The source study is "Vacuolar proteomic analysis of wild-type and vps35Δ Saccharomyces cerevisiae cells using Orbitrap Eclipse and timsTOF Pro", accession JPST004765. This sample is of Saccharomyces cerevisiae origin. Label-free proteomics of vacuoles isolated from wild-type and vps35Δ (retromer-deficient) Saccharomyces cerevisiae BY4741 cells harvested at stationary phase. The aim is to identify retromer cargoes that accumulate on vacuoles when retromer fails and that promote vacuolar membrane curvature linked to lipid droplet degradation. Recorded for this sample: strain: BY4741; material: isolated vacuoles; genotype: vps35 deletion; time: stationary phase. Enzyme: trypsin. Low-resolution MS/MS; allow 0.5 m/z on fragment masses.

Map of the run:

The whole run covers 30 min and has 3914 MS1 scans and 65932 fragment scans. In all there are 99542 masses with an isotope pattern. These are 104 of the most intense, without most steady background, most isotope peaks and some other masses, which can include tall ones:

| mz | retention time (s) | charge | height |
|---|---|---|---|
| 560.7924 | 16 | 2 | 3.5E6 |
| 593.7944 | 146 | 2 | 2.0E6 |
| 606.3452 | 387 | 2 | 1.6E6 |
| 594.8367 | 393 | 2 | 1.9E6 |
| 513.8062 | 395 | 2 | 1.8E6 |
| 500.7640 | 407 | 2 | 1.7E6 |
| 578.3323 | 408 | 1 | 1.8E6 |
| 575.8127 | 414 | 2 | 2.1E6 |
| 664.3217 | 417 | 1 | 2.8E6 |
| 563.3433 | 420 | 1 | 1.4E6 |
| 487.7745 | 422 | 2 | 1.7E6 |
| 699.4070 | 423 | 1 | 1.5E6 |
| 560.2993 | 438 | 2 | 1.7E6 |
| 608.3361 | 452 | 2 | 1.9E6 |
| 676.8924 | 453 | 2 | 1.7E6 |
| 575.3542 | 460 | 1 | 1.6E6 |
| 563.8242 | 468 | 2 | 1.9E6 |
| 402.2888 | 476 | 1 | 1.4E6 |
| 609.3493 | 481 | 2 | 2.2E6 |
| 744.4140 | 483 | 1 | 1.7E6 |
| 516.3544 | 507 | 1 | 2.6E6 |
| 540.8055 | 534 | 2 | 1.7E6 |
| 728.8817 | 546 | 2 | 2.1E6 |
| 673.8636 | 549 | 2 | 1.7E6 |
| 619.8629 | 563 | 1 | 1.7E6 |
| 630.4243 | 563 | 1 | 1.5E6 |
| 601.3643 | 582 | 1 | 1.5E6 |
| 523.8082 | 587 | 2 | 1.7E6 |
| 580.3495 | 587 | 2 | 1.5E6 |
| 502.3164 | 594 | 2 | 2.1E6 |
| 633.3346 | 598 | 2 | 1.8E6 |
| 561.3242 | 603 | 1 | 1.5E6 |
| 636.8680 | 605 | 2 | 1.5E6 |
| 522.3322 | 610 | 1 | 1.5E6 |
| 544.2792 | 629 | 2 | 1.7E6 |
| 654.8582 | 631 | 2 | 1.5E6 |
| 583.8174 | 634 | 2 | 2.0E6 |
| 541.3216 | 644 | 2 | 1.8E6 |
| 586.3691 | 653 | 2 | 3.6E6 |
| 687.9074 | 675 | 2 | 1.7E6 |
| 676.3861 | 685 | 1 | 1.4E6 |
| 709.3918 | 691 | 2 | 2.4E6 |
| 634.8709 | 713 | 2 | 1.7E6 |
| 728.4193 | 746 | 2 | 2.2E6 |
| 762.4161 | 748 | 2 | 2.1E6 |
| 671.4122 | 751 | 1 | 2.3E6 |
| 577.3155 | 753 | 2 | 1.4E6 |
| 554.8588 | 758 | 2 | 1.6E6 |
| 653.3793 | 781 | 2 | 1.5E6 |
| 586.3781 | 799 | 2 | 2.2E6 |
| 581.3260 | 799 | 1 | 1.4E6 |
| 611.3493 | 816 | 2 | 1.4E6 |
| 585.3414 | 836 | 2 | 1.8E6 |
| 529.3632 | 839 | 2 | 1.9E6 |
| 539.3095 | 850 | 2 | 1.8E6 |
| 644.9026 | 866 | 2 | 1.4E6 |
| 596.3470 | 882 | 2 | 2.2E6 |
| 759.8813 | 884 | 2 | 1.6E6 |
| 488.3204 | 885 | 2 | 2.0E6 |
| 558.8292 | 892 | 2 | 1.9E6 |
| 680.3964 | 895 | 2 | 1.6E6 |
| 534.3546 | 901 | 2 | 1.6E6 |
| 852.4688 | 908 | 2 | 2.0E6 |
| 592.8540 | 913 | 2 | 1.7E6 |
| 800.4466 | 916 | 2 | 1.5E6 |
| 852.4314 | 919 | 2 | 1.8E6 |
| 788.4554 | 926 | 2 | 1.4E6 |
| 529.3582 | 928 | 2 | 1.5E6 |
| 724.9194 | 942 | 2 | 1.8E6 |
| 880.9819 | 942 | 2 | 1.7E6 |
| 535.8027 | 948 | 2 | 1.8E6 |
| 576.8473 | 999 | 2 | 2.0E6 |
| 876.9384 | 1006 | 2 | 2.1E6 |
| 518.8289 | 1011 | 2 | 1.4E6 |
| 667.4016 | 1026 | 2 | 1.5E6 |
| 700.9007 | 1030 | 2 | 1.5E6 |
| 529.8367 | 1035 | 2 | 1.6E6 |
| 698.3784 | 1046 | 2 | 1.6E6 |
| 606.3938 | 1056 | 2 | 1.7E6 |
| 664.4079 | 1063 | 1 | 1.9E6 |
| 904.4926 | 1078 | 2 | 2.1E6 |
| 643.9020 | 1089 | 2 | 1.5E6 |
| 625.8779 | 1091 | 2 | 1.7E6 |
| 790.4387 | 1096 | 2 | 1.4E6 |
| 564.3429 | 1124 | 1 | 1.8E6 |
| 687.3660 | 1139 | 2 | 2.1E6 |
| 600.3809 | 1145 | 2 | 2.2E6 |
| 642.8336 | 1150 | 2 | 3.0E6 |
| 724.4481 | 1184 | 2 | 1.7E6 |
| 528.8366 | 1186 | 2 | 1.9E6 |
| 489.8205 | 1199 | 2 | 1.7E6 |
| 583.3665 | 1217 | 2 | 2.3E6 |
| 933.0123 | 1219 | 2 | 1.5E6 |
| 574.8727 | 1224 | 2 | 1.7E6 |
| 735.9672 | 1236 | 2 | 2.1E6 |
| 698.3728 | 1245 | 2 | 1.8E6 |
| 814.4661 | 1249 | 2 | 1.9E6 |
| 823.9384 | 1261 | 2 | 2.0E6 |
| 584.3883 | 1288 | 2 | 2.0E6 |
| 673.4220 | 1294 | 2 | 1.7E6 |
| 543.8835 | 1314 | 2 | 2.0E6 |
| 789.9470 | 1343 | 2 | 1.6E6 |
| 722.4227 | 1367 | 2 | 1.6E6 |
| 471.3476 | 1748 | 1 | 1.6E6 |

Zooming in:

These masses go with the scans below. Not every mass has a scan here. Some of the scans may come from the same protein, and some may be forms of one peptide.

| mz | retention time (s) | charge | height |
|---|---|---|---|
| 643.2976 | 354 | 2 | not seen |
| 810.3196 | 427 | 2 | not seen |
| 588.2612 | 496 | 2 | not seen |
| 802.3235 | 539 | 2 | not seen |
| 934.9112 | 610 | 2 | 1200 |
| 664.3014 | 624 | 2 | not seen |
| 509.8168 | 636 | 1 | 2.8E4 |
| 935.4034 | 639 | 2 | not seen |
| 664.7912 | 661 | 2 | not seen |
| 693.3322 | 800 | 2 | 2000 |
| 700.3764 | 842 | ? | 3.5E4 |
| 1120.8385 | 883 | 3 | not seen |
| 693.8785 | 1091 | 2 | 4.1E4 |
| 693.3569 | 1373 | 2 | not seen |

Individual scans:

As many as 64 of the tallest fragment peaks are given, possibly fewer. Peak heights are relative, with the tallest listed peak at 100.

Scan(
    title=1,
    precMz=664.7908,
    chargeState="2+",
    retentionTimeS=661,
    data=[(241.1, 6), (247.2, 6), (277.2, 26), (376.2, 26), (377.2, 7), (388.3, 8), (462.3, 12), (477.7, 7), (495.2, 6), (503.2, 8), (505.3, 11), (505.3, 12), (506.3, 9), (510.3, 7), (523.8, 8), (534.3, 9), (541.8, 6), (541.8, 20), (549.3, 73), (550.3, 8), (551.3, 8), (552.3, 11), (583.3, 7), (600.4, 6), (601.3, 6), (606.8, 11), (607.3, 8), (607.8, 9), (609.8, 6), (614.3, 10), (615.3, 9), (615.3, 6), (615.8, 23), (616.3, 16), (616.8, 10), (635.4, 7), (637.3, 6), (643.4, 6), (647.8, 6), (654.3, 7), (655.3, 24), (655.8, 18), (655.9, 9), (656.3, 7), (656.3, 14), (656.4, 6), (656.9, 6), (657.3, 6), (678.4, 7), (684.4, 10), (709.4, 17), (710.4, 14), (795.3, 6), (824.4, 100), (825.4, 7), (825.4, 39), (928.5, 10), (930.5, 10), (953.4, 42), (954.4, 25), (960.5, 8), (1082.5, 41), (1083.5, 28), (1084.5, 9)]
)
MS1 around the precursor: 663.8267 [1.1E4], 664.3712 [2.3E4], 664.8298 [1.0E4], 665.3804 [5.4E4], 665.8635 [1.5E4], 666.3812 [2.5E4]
Fragment ions: 462.3: y4 | 549.3: y5 | 709.4: y6 | 824.4: y7 | 953.4: y8 | 1082.5: y9 | 541.8: y9^2 | 247.2: b2 | 376.2: b3 | 505.3: b4 | 954.4: b8 | 655.8: precursor-H2O^2 | 377.2: b3 13C | 550.3: y5 13C | 825.4: y7 13C | 1083.5: y9 13C
Peptide call: VFEEN[+0.9840]C[+57.0215]SSSLR, 98%
Source protein: Calcium-transporting ATPase 2 (PMC1, P38929)

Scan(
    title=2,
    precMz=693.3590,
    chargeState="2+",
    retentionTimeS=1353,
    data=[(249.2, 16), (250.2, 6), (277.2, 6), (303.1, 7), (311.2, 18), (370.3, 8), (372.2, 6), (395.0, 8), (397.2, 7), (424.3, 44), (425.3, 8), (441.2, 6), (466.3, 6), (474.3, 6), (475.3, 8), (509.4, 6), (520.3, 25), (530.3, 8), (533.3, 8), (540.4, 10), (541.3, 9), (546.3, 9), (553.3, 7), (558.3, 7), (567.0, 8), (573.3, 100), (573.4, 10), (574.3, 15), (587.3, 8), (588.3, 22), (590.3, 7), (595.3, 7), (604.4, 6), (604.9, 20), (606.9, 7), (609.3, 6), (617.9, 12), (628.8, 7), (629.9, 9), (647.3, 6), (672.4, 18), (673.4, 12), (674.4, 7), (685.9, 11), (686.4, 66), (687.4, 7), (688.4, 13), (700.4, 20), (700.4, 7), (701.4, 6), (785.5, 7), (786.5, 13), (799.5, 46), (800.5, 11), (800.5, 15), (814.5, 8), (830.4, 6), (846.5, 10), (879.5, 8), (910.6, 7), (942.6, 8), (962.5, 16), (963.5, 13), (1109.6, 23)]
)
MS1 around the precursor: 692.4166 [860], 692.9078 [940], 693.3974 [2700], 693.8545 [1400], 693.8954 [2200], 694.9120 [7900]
Fragment ions: 573.3: y5 | 686.4: y6 | 799.5: y7 | 962.5: y8 | 1109.6: y9 | 277.2: b2 | 424.3: b3 | 587.3: b4 | 700.4: b5 | 910.6: b7 | 546.3: y9-H2O^2 | 249.2: a2 | 785.5: a6 | 425.3: b3 13C | 687.4: y6 13C | 800.5: y7 13C
Peptide call: YLFYIIPEDGR, 99%
Source protein: Calcium-transporting ATPase 2 (PMC1, P38929)

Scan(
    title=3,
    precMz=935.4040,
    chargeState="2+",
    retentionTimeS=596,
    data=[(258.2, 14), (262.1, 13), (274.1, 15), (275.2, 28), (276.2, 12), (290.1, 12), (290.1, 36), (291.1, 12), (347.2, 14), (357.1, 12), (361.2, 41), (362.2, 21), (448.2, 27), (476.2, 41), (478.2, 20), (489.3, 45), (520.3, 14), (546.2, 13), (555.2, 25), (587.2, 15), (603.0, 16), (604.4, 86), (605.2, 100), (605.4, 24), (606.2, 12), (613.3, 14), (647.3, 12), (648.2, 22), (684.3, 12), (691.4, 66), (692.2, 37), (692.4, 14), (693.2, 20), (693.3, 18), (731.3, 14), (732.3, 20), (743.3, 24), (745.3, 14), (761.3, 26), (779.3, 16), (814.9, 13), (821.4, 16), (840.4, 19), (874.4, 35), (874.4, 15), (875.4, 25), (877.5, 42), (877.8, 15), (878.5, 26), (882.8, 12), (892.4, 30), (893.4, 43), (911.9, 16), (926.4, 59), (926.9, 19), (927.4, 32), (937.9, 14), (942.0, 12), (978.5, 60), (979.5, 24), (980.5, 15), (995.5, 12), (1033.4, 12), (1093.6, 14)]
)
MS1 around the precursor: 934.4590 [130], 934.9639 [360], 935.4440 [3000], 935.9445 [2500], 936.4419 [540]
Fragment ions: 275.2: y2 | 489.3: y4 | 604.4: y5 | 691.4: y6 | 877.5: y8 | 978.5: y9 | 290.1: b2 | 361.2: b3 | 476.2: b4 | 605.2: b5 | 779.3: b7 | 892.4: b8 | 258.2: y2-NH3 | 587.2: b5-H2O | 761.3: b7-H2O | 874.4: b8-H2O | 262.1: a2 | 448.2: a4 | 926.4: precursor-H2O^2 | 979.5: y9 13C
Peptide call: C[+57.0215]EADESSITGESN[+0.9840]TIQK, 85%; alternatively C[+57.0215]EADESSITGESNTIQ[+0.9840]K, 10%
Source protein: Calcium-transporting ATPase 2 (PMC1, P38929)

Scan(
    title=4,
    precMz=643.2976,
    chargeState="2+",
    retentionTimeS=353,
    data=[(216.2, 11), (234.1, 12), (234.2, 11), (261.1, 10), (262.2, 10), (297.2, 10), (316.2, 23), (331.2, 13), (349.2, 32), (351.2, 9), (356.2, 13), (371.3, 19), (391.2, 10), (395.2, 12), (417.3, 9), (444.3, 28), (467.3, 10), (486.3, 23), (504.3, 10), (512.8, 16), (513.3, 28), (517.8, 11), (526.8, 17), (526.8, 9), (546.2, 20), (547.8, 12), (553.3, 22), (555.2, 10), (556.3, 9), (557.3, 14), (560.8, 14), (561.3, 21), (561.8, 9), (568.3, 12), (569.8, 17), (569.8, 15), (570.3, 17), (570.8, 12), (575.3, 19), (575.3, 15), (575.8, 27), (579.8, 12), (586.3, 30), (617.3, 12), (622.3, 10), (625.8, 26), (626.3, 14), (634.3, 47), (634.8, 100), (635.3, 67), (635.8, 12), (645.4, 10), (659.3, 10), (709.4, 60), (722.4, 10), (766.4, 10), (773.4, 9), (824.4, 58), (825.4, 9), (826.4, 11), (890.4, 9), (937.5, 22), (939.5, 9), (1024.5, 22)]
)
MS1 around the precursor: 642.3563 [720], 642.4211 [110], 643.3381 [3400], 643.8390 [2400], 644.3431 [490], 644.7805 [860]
Fragment ions: 371.3: y3 | 622.3: y5 | 709.4: y6 | 824.4: y7 | 937.5: y8 | 1024.5: y9 | 512.8: y9^2 | 569.8: y10^2 | 262.2: b2 | 349.2: b3 | 216.2: y2-H2O | 467.3: y4-H2O | 331.2: b3-H2O | 444.3: b4-H2O | 234.1: y2 or a2 | 634.3: precursor-H2O^2 | 825.4: y7 13C
Peptide call: FNSIDSHNHSK, 99%
Source protein: Calcium-transporting ATPase 2 (PMC1, P38929)

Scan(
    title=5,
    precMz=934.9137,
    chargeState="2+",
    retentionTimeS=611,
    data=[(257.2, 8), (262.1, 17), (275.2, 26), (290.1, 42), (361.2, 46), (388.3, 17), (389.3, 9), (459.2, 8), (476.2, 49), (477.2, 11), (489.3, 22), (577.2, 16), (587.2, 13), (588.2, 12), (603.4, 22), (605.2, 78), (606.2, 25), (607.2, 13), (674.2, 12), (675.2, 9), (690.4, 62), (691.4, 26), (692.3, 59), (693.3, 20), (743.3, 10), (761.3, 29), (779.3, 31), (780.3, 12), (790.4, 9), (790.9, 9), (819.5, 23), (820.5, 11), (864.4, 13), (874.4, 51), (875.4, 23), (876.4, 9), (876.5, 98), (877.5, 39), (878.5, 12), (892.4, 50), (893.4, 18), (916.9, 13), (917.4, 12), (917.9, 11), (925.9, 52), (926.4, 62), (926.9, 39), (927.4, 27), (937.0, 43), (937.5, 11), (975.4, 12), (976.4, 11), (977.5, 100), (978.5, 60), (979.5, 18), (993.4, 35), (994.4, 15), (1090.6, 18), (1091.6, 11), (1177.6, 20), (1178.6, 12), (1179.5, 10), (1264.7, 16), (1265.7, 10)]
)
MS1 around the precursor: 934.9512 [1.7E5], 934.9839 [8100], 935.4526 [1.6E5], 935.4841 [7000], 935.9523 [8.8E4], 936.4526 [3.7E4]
Compared with scan 3, this peptide measures about 0.98 Da lighter. The peaks in common include that scan's b2, b3, b4, b5, b7, b8, y2 and y4.
Fragment ions: 275.2: y2 | 388.3: y3 | 489.3: y4 | 603.4: y5 | 690.4: y6 | 819.5: y7 | 876.5: y8 | 977.5: y9 | 1090.6: y10 | 1177.6: y11 | 1264.7: y12 | 790.4: y15^2 | 290.1: b2 | 361.2: b3 | 476.2: b4 | 605.2: b5 | 692.3: b6 | 779.3: b7 | 892.4: b8 | 993.4: b9 | 257.2: y2-H2O | 587.2: b5-H2O | 674.2: b6-H2O | 761.3: b7-H2O | 874.4: b8-H2O | 975.4: b9-H2O | 262.1: a2 | 577.2: a5 | 864.4: a8 | 925.9: precursor-H2O^2 | 477.2: b4 13C | 606.2: b5 13C | 691.4: y6 13C | 693.3: b6 13C | 780.3: b7 13C | 820.5: y7 13C | 875.4: b8-H2O 13C | 877.5: y8 13C | 893.4: b8 13C | 978.5: y9 13C | 994.4: b9 13C | 1091.6: y10 13C | 1178.6: y11 13C | 1265.7: y12 13C
Peptide call: C[+57.0215]EADESSITGESNTIQK, 99%
Source protein: Calcium-transporting ATPase 2 (PMC1, P38929)

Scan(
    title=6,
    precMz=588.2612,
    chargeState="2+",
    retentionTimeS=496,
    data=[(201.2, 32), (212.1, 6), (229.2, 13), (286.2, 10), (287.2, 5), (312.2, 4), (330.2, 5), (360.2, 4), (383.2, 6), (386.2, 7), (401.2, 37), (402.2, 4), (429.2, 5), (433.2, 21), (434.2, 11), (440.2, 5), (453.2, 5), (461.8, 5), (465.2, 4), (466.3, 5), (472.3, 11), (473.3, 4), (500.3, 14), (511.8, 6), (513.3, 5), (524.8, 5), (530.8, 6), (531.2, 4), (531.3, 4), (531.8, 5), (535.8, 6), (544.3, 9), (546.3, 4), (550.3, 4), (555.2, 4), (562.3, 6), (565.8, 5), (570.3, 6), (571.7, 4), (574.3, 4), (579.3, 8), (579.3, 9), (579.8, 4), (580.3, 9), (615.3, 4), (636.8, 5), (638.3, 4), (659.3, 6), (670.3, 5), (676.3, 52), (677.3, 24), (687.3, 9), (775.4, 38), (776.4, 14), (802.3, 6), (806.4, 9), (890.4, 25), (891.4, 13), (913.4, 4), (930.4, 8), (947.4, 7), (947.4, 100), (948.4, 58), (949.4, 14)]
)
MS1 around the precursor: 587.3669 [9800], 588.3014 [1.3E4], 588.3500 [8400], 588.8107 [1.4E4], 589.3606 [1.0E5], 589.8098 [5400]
Fragment ions: 433.2: y4 | 562.3: y5 | 676.3: y6 | 775.4: y7 | 890.4: y8 | 947.4: y9 | 530.8: y10^2 | 229.2: b2 | 286.2: b3 | 401.2: b4 | 500.3: b5 | 544.3: y5-H2O | 659.3: y6-NH3 | 930.4: y9-NH3 | 383.2: b4-H2O | 201.2: a2 | 472.3: a5 | 579.3: precursor-H2O^2 | 402.2: b4 13C | 677.3: y6 13C | 776.4: y7 13C | 891.4: y8 13C | 948.4: y9 13C
Peptide call: DIGDVNEDGNK, 99%
Source protein: Calcium-transporting ATPase 2 (PMC1, P38929)

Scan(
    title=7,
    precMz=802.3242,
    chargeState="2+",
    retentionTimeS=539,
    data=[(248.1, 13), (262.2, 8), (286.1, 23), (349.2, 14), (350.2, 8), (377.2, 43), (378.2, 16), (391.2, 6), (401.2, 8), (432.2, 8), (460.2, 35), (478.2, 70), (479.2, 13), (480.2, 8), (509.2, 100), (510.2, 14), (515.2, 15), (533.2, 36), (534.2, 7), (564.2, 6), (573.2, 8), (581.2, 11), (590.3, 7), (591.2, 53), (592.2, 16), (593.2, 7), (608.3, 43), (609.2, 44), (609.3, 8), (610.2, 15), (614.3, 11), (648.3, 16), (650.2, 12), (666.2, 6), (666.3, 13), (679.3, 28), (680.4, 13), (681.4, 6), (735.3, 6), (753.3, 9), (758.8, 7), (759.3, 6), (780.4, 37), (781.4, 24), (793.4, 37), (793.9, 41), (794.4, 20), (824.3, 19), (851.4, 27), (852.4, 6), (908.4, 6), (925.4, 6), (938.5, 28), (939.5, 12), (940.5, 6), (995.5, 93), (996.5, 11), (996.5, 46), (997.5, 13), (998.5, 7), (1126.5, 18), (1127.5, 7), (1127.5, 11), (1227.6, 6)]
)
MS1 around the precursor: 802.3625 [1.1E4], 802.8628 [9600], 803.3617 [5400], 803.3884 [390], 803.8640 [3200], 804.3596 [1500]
Fragment ions: 262.2: y2 | 349.2: y3 | 509.2: y4 | 608.3: y5 | 679.3: y6 | 780.4: y7 | 851.4: y8 | 938.5: y9 | 995.5: y10 | 1126.5: y11 | 614.3: y12^2 | 758.8: y14^2 | 248.1: b2 | 377.2: b3 | 478.2: b4 | 609.2: b5 | 666.3: b6 | 753.3: b7 | 824.3: b8 | 925.4: b9 | 996.5: b10 | 590.3: y5-H2O | 460.2: b4-H2O | 591.2: b5-H2O | 648.3: b6-H2O | 735.3: b7-H2O | 908.4: b9-NH3 | 581.2: a5 | 793.4: precursor-H2O^2 | 378.2: b3 13C | 479.2: b4 13C | 510.2: y4 13C | 592.2: b5-H2O 13C | 680.4: y6 13C | 781.4: y7 13C | 852.4: y8 13C | 939.5: y9 13C | 1127.5: y11 13C
Peptide call: SC[+57.0215]ETMGSATAVC[+57.0215]SDK, 99%
Source protein: Calcium-transporting ATPase 2 (PMC1, P38929)

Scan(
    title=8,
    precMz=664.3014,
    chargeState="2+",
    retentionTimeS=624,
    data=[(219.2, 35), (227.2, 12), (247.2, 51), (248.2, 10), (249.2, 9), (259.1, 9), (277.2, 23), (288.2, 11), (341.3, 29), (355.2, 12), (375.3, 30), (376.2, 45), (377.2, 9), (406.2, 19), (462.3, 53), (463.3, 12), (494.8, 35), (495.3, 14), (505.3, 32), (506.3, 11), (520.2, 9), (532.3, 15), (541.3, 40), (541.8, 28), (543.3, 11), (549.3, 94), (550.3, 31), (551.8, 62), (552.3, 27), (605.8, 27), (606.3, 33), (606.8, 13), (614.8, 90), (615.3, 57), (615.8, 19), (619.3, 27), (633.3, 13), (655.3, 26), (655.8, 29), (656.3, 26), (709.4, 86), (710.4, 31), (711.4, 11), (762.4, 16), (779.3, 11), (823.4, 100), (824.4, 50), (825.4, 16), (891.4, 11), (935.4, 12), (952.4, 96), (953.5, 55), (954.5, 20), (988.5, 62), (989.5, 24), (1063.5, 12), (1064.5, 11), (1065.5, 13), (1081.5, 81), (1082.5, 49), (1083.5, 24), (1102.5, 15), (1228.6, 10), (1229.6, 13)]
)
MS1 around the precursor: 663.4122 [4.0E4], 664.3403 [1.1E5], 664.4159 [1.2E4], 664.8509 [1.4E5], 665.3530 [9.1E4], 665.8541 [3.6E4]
Compared with scan 1, this peptide measures about 0.98 Da lighter. Recurring here: that scan's b2, b3, b4, y4, y5, y6 and y9^2.
Fragment ions: 288.2: y2 | 375.3: y3 | 462.3: y4 | 549.3: y5 | 709.4: y6 | 355.2: y6^2 | 823.4: y7 | 952.4: y8 | 1081.5: y9 | 541.3: y9^2 | 1228.6: y10 | 614.8: y10^2 | 247.2: b2 | 376.2: b3 | 505.3: b4 | 619.3: b5 | 779.3: b6 | 1063.5: y9-H2O | 762.4: b6-NH3 | 219.2: a2 | 532.3: y5-NH3 or y9-H2O^2 | 935.4: b8-H2O or y8-NH3 | 655.3: precursor-H2O^2 | 377.2: b3 13C | 463.3: y4 13C | 506.3: b4 13C | 550.3: y5 13C | 710.4: y6 13C | 824.4: y7 13C | 1082.5: y9 13C
Peptide call: VFEENC[+57.0215]SSSLR, 99%
Source protein: Calcium-transporting ATPase 2 (PMC1, P38929)

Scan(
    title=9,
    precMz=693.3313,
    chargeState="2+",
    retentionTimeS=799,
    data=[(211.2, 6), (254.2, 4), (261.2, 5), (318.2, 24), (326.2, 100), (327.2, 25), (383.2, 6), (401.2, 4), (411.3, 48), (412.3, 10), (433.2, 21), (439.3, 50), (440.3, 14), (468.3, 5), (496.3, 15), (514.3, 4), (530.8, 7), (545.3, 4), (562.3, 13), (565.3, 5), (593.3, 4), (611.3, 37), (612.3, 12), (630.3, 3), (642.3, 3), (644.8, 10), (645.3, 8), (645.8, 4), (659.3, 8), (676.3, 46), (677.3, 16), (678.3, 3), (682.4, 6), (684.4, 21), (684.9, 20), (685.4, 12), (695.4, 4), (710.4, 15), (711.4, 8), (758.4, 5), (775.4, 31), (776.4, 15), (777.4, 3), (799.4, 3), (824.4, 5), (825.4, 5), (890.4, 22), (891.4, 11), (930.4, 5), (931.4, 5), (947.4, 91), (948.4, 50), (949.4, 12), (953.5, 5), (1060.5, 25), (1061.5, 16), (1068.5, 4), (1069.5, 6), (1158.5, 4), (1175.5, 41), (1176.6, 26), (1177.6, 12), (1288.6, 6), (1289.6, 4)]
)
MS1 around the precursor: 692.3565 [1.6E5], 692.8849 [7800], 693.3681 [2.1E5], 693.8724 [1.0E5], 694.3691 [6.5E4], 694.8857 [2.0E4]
Relative to scan 6, the neutral mass is about 210.14 Da heavier. The peaks in common include scan 6's y4, y5, y6, y7, y8, y9 and y10^2. Moved by the same mass: that scan's b2 to 439.3 (b4 here), b3 to 496.3 (b5 here), b4 to 611.3 (b6 here), b5 to 710.4 (b7 here).
Fragment ions: 261.2: y2 | 318.2: y3 | 433.2: y4 | 562.3: y5 | 676.3: y6 | 775.4: y7 | 890.4: y8 | 947.4: y9 | 1060.5: y10 | 530.8: y10^2 | 1175.5: y11 | 1288.6: y12 | 644.8: y12^2 | 211.2: b2 | 326.2: b3 | 439.3: b4 | 496.3: b5 | 611.3: b6 | 710.4: b7 | 824.4: b8 | 953.5: b9 | 1068.5: b10 | 545.3: y5-NH3 | 659.3: y6-NH3 | 758.4: y7-NH3 | 930.4: y9-NH3 | 1158.5: y11-NH3 | 593.3: b6-H2O | 411.3: a4 | 468.3: a5 | 682.4: a7 | 684.4: precursor-H2O^2 | 440.3: b4 13C | 612.3: b6 13C | 677.3: y6 13C | 711.4: b7 13C | 776.4: y7 13C | 891.4: y8 13C | 948.4: y9 13C | 1061.5: y10 13C | 1176.6: y11 13C | 1289.6: y12 13C
Peptide call: PLDIGDVNEDGNK, 99%
Source protein: Calcium-transporting ATPase 2 (PMC1, P38929)

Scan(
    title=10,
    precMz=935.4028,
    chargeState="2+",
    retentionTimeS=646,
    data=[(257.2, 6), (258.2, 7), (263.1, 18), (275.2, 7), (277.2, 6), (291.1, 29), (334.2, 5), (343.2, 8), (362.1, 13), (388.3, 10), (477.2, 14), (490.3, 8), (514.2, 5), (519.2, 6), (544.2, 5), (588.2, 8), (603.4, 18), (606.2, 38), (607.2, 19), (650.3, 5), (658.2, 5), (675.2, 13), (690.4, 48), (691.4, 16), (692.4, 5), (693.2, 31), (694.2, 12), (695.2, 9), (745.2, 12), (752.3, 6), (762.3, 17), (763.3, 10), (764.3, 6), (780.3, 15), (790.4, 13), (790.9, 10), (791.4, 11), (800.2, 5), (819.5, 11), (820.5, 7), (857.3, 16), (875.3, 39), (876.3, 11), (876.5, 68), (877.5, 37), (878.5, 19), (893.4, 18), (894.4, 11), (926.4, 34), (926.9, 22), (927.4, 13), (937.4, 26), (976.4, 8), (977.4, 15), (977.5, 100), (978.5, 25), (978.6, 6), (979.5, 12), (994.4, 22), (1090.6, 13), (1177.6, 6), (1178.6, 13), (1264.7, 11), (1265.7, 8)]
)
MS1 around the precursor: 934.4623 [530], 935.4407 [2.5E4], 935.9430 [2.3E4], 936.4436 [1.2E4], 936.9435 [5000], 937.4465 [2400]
Fragment ions: no assignments
Peptide call: no reliable match

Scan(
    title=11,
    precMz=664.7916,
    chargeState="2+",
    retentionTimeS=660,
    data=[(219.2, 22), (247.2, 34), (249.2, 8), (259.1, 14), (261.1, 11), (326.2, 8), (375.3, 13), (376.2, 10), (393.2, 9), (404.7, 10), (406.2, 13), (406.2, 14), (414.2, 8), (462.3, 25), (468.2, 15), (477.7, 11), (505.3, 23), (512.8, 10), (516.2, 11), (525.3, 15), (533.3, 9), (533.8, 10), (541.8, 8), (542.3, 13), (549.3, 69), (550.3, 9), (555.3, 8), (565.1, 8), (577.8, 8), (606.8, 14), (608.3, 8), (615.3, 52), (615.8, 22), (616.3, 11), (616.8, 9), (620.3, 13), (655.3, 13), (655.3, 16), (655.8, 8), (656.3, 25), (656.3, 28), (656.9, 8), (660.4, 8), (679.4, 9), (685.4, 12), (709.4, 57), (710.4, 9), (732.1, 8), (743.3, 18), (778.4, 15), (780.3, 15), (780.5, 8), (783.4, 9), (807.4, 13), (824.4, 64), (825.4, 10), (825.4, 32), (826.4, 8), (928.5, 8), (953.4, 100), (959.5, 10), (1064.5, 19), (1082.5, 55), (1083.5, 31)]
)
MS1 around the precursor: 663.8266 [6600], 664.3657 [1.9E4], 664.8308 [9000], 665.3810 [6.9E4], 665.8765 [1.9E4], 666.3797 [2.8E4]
The same precursor as scan 1 and at about the same time. Shared peaks include that scan's b4, y4, y5, y6, y7, y8, y9 and y9^2.
Fragment ions: 375.3: y3 | 462.3: y4 | 549.3: y5 | 709.4: y6 | 824.4: y7 | 953.4: y8 | 1082.5: y9 | 541.8: y9^2 | 615.3: y10^2 | 247.2: b2 | 376.2: b3 | 505.3: b4 | 620.3: b5 | 780.3: b6 | 807.4: y7-NH3 | 1064.5: y9-H2O | 219.2: a2 | 655.8: precursor-H2O^2 | 550.3: y5 13C | 710.4: y6 13C | 825.4: y7 13C | 1083.5: y9 13C
Peptide call: VFEEN[+0.9840]C[+57.0215]SSSLR, 99%
Source protein: Calcium-transporting ATPase 2 (PMC1, P38929)

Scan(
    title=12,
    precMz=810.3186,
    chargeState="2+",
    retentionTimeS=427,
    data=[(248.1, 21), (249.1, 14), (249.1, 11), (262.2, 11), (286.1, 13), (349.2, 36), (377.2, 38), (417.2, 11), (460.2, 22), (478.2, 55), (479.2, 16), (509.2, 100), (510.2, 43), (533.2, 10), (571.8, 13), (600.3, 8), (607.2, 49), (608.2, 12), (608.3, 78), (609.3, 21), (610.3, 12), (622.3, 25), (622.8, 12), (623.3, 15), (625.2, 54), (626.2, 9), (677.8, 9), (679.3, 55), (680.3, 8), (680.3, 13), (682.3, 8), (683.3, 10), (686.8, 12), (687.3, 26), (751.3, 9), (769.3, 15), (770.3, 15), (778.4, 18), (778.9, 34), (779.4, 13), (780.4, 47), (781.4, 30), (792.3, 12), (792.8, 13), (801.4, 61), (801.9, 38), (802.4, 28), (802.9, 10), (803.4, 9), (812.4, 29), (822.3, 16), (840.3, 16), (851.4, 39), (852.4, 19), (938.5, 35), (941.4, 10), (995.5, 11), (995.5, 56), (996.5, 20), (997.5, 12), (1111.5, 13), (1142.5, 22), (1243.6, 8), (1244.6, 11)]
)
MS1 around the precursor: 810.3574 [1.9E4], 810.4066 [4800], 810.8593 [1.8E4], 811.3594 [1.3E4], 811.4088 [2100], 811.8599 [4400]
Compared with scan 7, this peptide measures about 15.99 Da heavier. The peaks in common include that scan's y3, y4, y5, y6, y7, y8, y9 and y10. Shifted by that mass: that scan's b5 to 625.2, b6 to 682.3, b7 to 769.3, b8 to 840.3, b9 to 941.4.
Fragment ions: 262.2: y2 | 349.2: y3 | 509.2: y4 | 608.3: y5 | 679.3: y6 | 780.4: y7 | 851.4: y8 | 938.5: y9 | 995.5: y10 | 1142.5: y11 | 571.8: y11^2 | 1243.6: y12 | 622.3: y12^2 | 686.8: y13^2 | 248.1: b2 | 377.2: b3 | 478.2: b4 | 625.2: b5 | 682.3: b6 | 769.3: b7 | 840.3: b8 | 941.4: b9 | 1111.5: b11 | 460.2: b4-H2O | 607.2: b5-H2O | 751.3: b7-H2O | 822.3: b8-H2O | 812.4: a8 | 801.4: precursor-H2O^2 | 479.2: b4 13C | 510.2: y4 13C | 609.3: y5 13C | 626.2: b5 13C | 680.3: y6 13C | 781.4: y7 13C | 852.4: y8 13C | 996.5: y10 13C
Peptide call: SC[+57.0215]ETM[+15.9949]GSATAVC[+57.0215]SDK, 99%
Source protein: Calcium-transporting ATPase 2 (PMC1, P38929)

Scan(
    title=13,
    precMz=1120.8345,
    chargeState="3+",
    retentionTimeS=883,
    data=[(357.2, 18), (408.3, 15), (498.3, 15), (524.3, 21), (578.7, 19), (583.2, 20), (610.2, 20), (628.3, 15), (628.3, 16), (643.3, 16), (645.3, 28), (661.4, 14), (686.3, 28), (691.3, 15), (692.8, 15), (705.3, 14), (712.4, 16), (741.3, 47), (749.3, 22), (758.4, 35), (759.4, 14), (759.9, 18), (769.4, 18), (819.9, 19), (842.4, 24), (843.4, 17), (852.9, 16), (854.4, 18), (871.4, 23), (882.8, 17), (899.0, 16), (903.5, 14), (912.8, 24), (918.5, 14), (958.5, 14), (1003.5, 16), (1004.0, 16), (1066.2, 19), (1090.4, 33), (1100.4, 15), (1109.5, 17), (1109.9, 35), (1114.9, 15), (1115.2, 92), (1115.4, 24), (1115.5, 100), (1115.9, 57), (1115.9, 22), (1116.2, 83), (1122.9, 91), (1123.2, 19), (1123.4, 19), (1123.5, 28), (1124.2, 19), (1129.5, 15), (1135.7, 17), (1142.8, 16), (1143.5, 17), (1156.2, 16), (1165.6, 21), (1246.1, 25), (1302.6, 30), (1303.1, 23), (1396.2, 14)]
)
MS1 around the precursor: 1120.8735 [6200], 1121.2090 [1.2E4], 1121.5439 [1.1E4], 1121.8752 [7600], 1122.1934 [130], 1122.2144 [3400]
Fragment ions: 408.3: y3 | 686.3: y5 | 842.4: y7 | 645.3: b6 | 758.4: b7 | 871.4: b8 | 628.3: b6-NH3 | 741.3: b7-NH3 | 854.4: b8-NH3 | 1115.2: precursor-H2O^3 | 759.4: b7 13C
Peptide call: QDENSALLANNENNKPSYTGNEN[+0.9840]GVYDNFK, 20%; alternatively QDENSALLANNENN[+0.9840]KPSYTGNENGVYDNFK, 10%; alternatively QDENSALLANNEN[+0.9840]NKPSYTGNENGVYDNFK, 5%; alternatively QDENSALLANN[+0.9840]ENNKPSYTGNENGVYDNFK, 5%
Source protein: Calcium-transporting ATPase 2 (PMC1, P38929), if the peptide is right

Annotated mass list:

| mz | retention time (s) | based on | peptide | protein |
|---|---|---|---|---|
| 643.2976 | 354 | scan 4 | FNSIDSHNHSK | PMC1 |
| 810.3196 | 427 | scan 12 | SC[+57.0215]ETM[+15.9949]GSATAVC[+57.0215]SDK | PMC1 |
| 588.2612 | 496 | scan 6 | DIGDVNEDGNK | PMC1 |
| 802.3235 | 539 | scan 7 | SC[+57.0215]ETMGSATAVC[+57.0215]SDK | PMC1 |
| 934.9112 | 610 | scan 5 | C[+57.0215]EADESSITGESNTIQK | PMC1 |
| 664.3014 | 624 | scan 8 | VFEENC[+57.0215]SSSLR | PMC1 |
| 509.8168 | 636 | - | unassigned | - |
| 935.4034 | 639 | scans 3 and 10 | C[+57.0215]EADESSITGESN[+0.9840]TIQK (site uncertain) | PMC1 |
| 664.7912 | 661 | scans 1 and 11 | VFEEN[+0.9840]C[+57.0215]SSSLR | PMC1 |
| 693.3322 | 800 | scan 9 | PLDIGDVNEDGNK | PMC1 |
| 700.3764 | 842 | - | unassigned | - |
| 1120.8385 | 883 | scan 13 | QDENSALLANNENNKPSYTGNEN[+0.9840]GVYDNFK (only a guess) | PMC1, if the peptide is right |
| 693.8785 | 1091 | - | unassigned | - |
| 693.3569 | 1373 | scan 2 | YLFYIIPEDGR | PMC1 |

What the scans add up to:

- Scans 1, 2, 3, 4, 5, 6, 7, 8, 9, 11 and 12: 7 peptides of Calcium-transporting ATPase 2 (PMC1, P38929). These scans cover residues 235-251, 264-287, 363-373, 432-446 and 486-496 of its 1173 residues. Scan 13 may belong here too.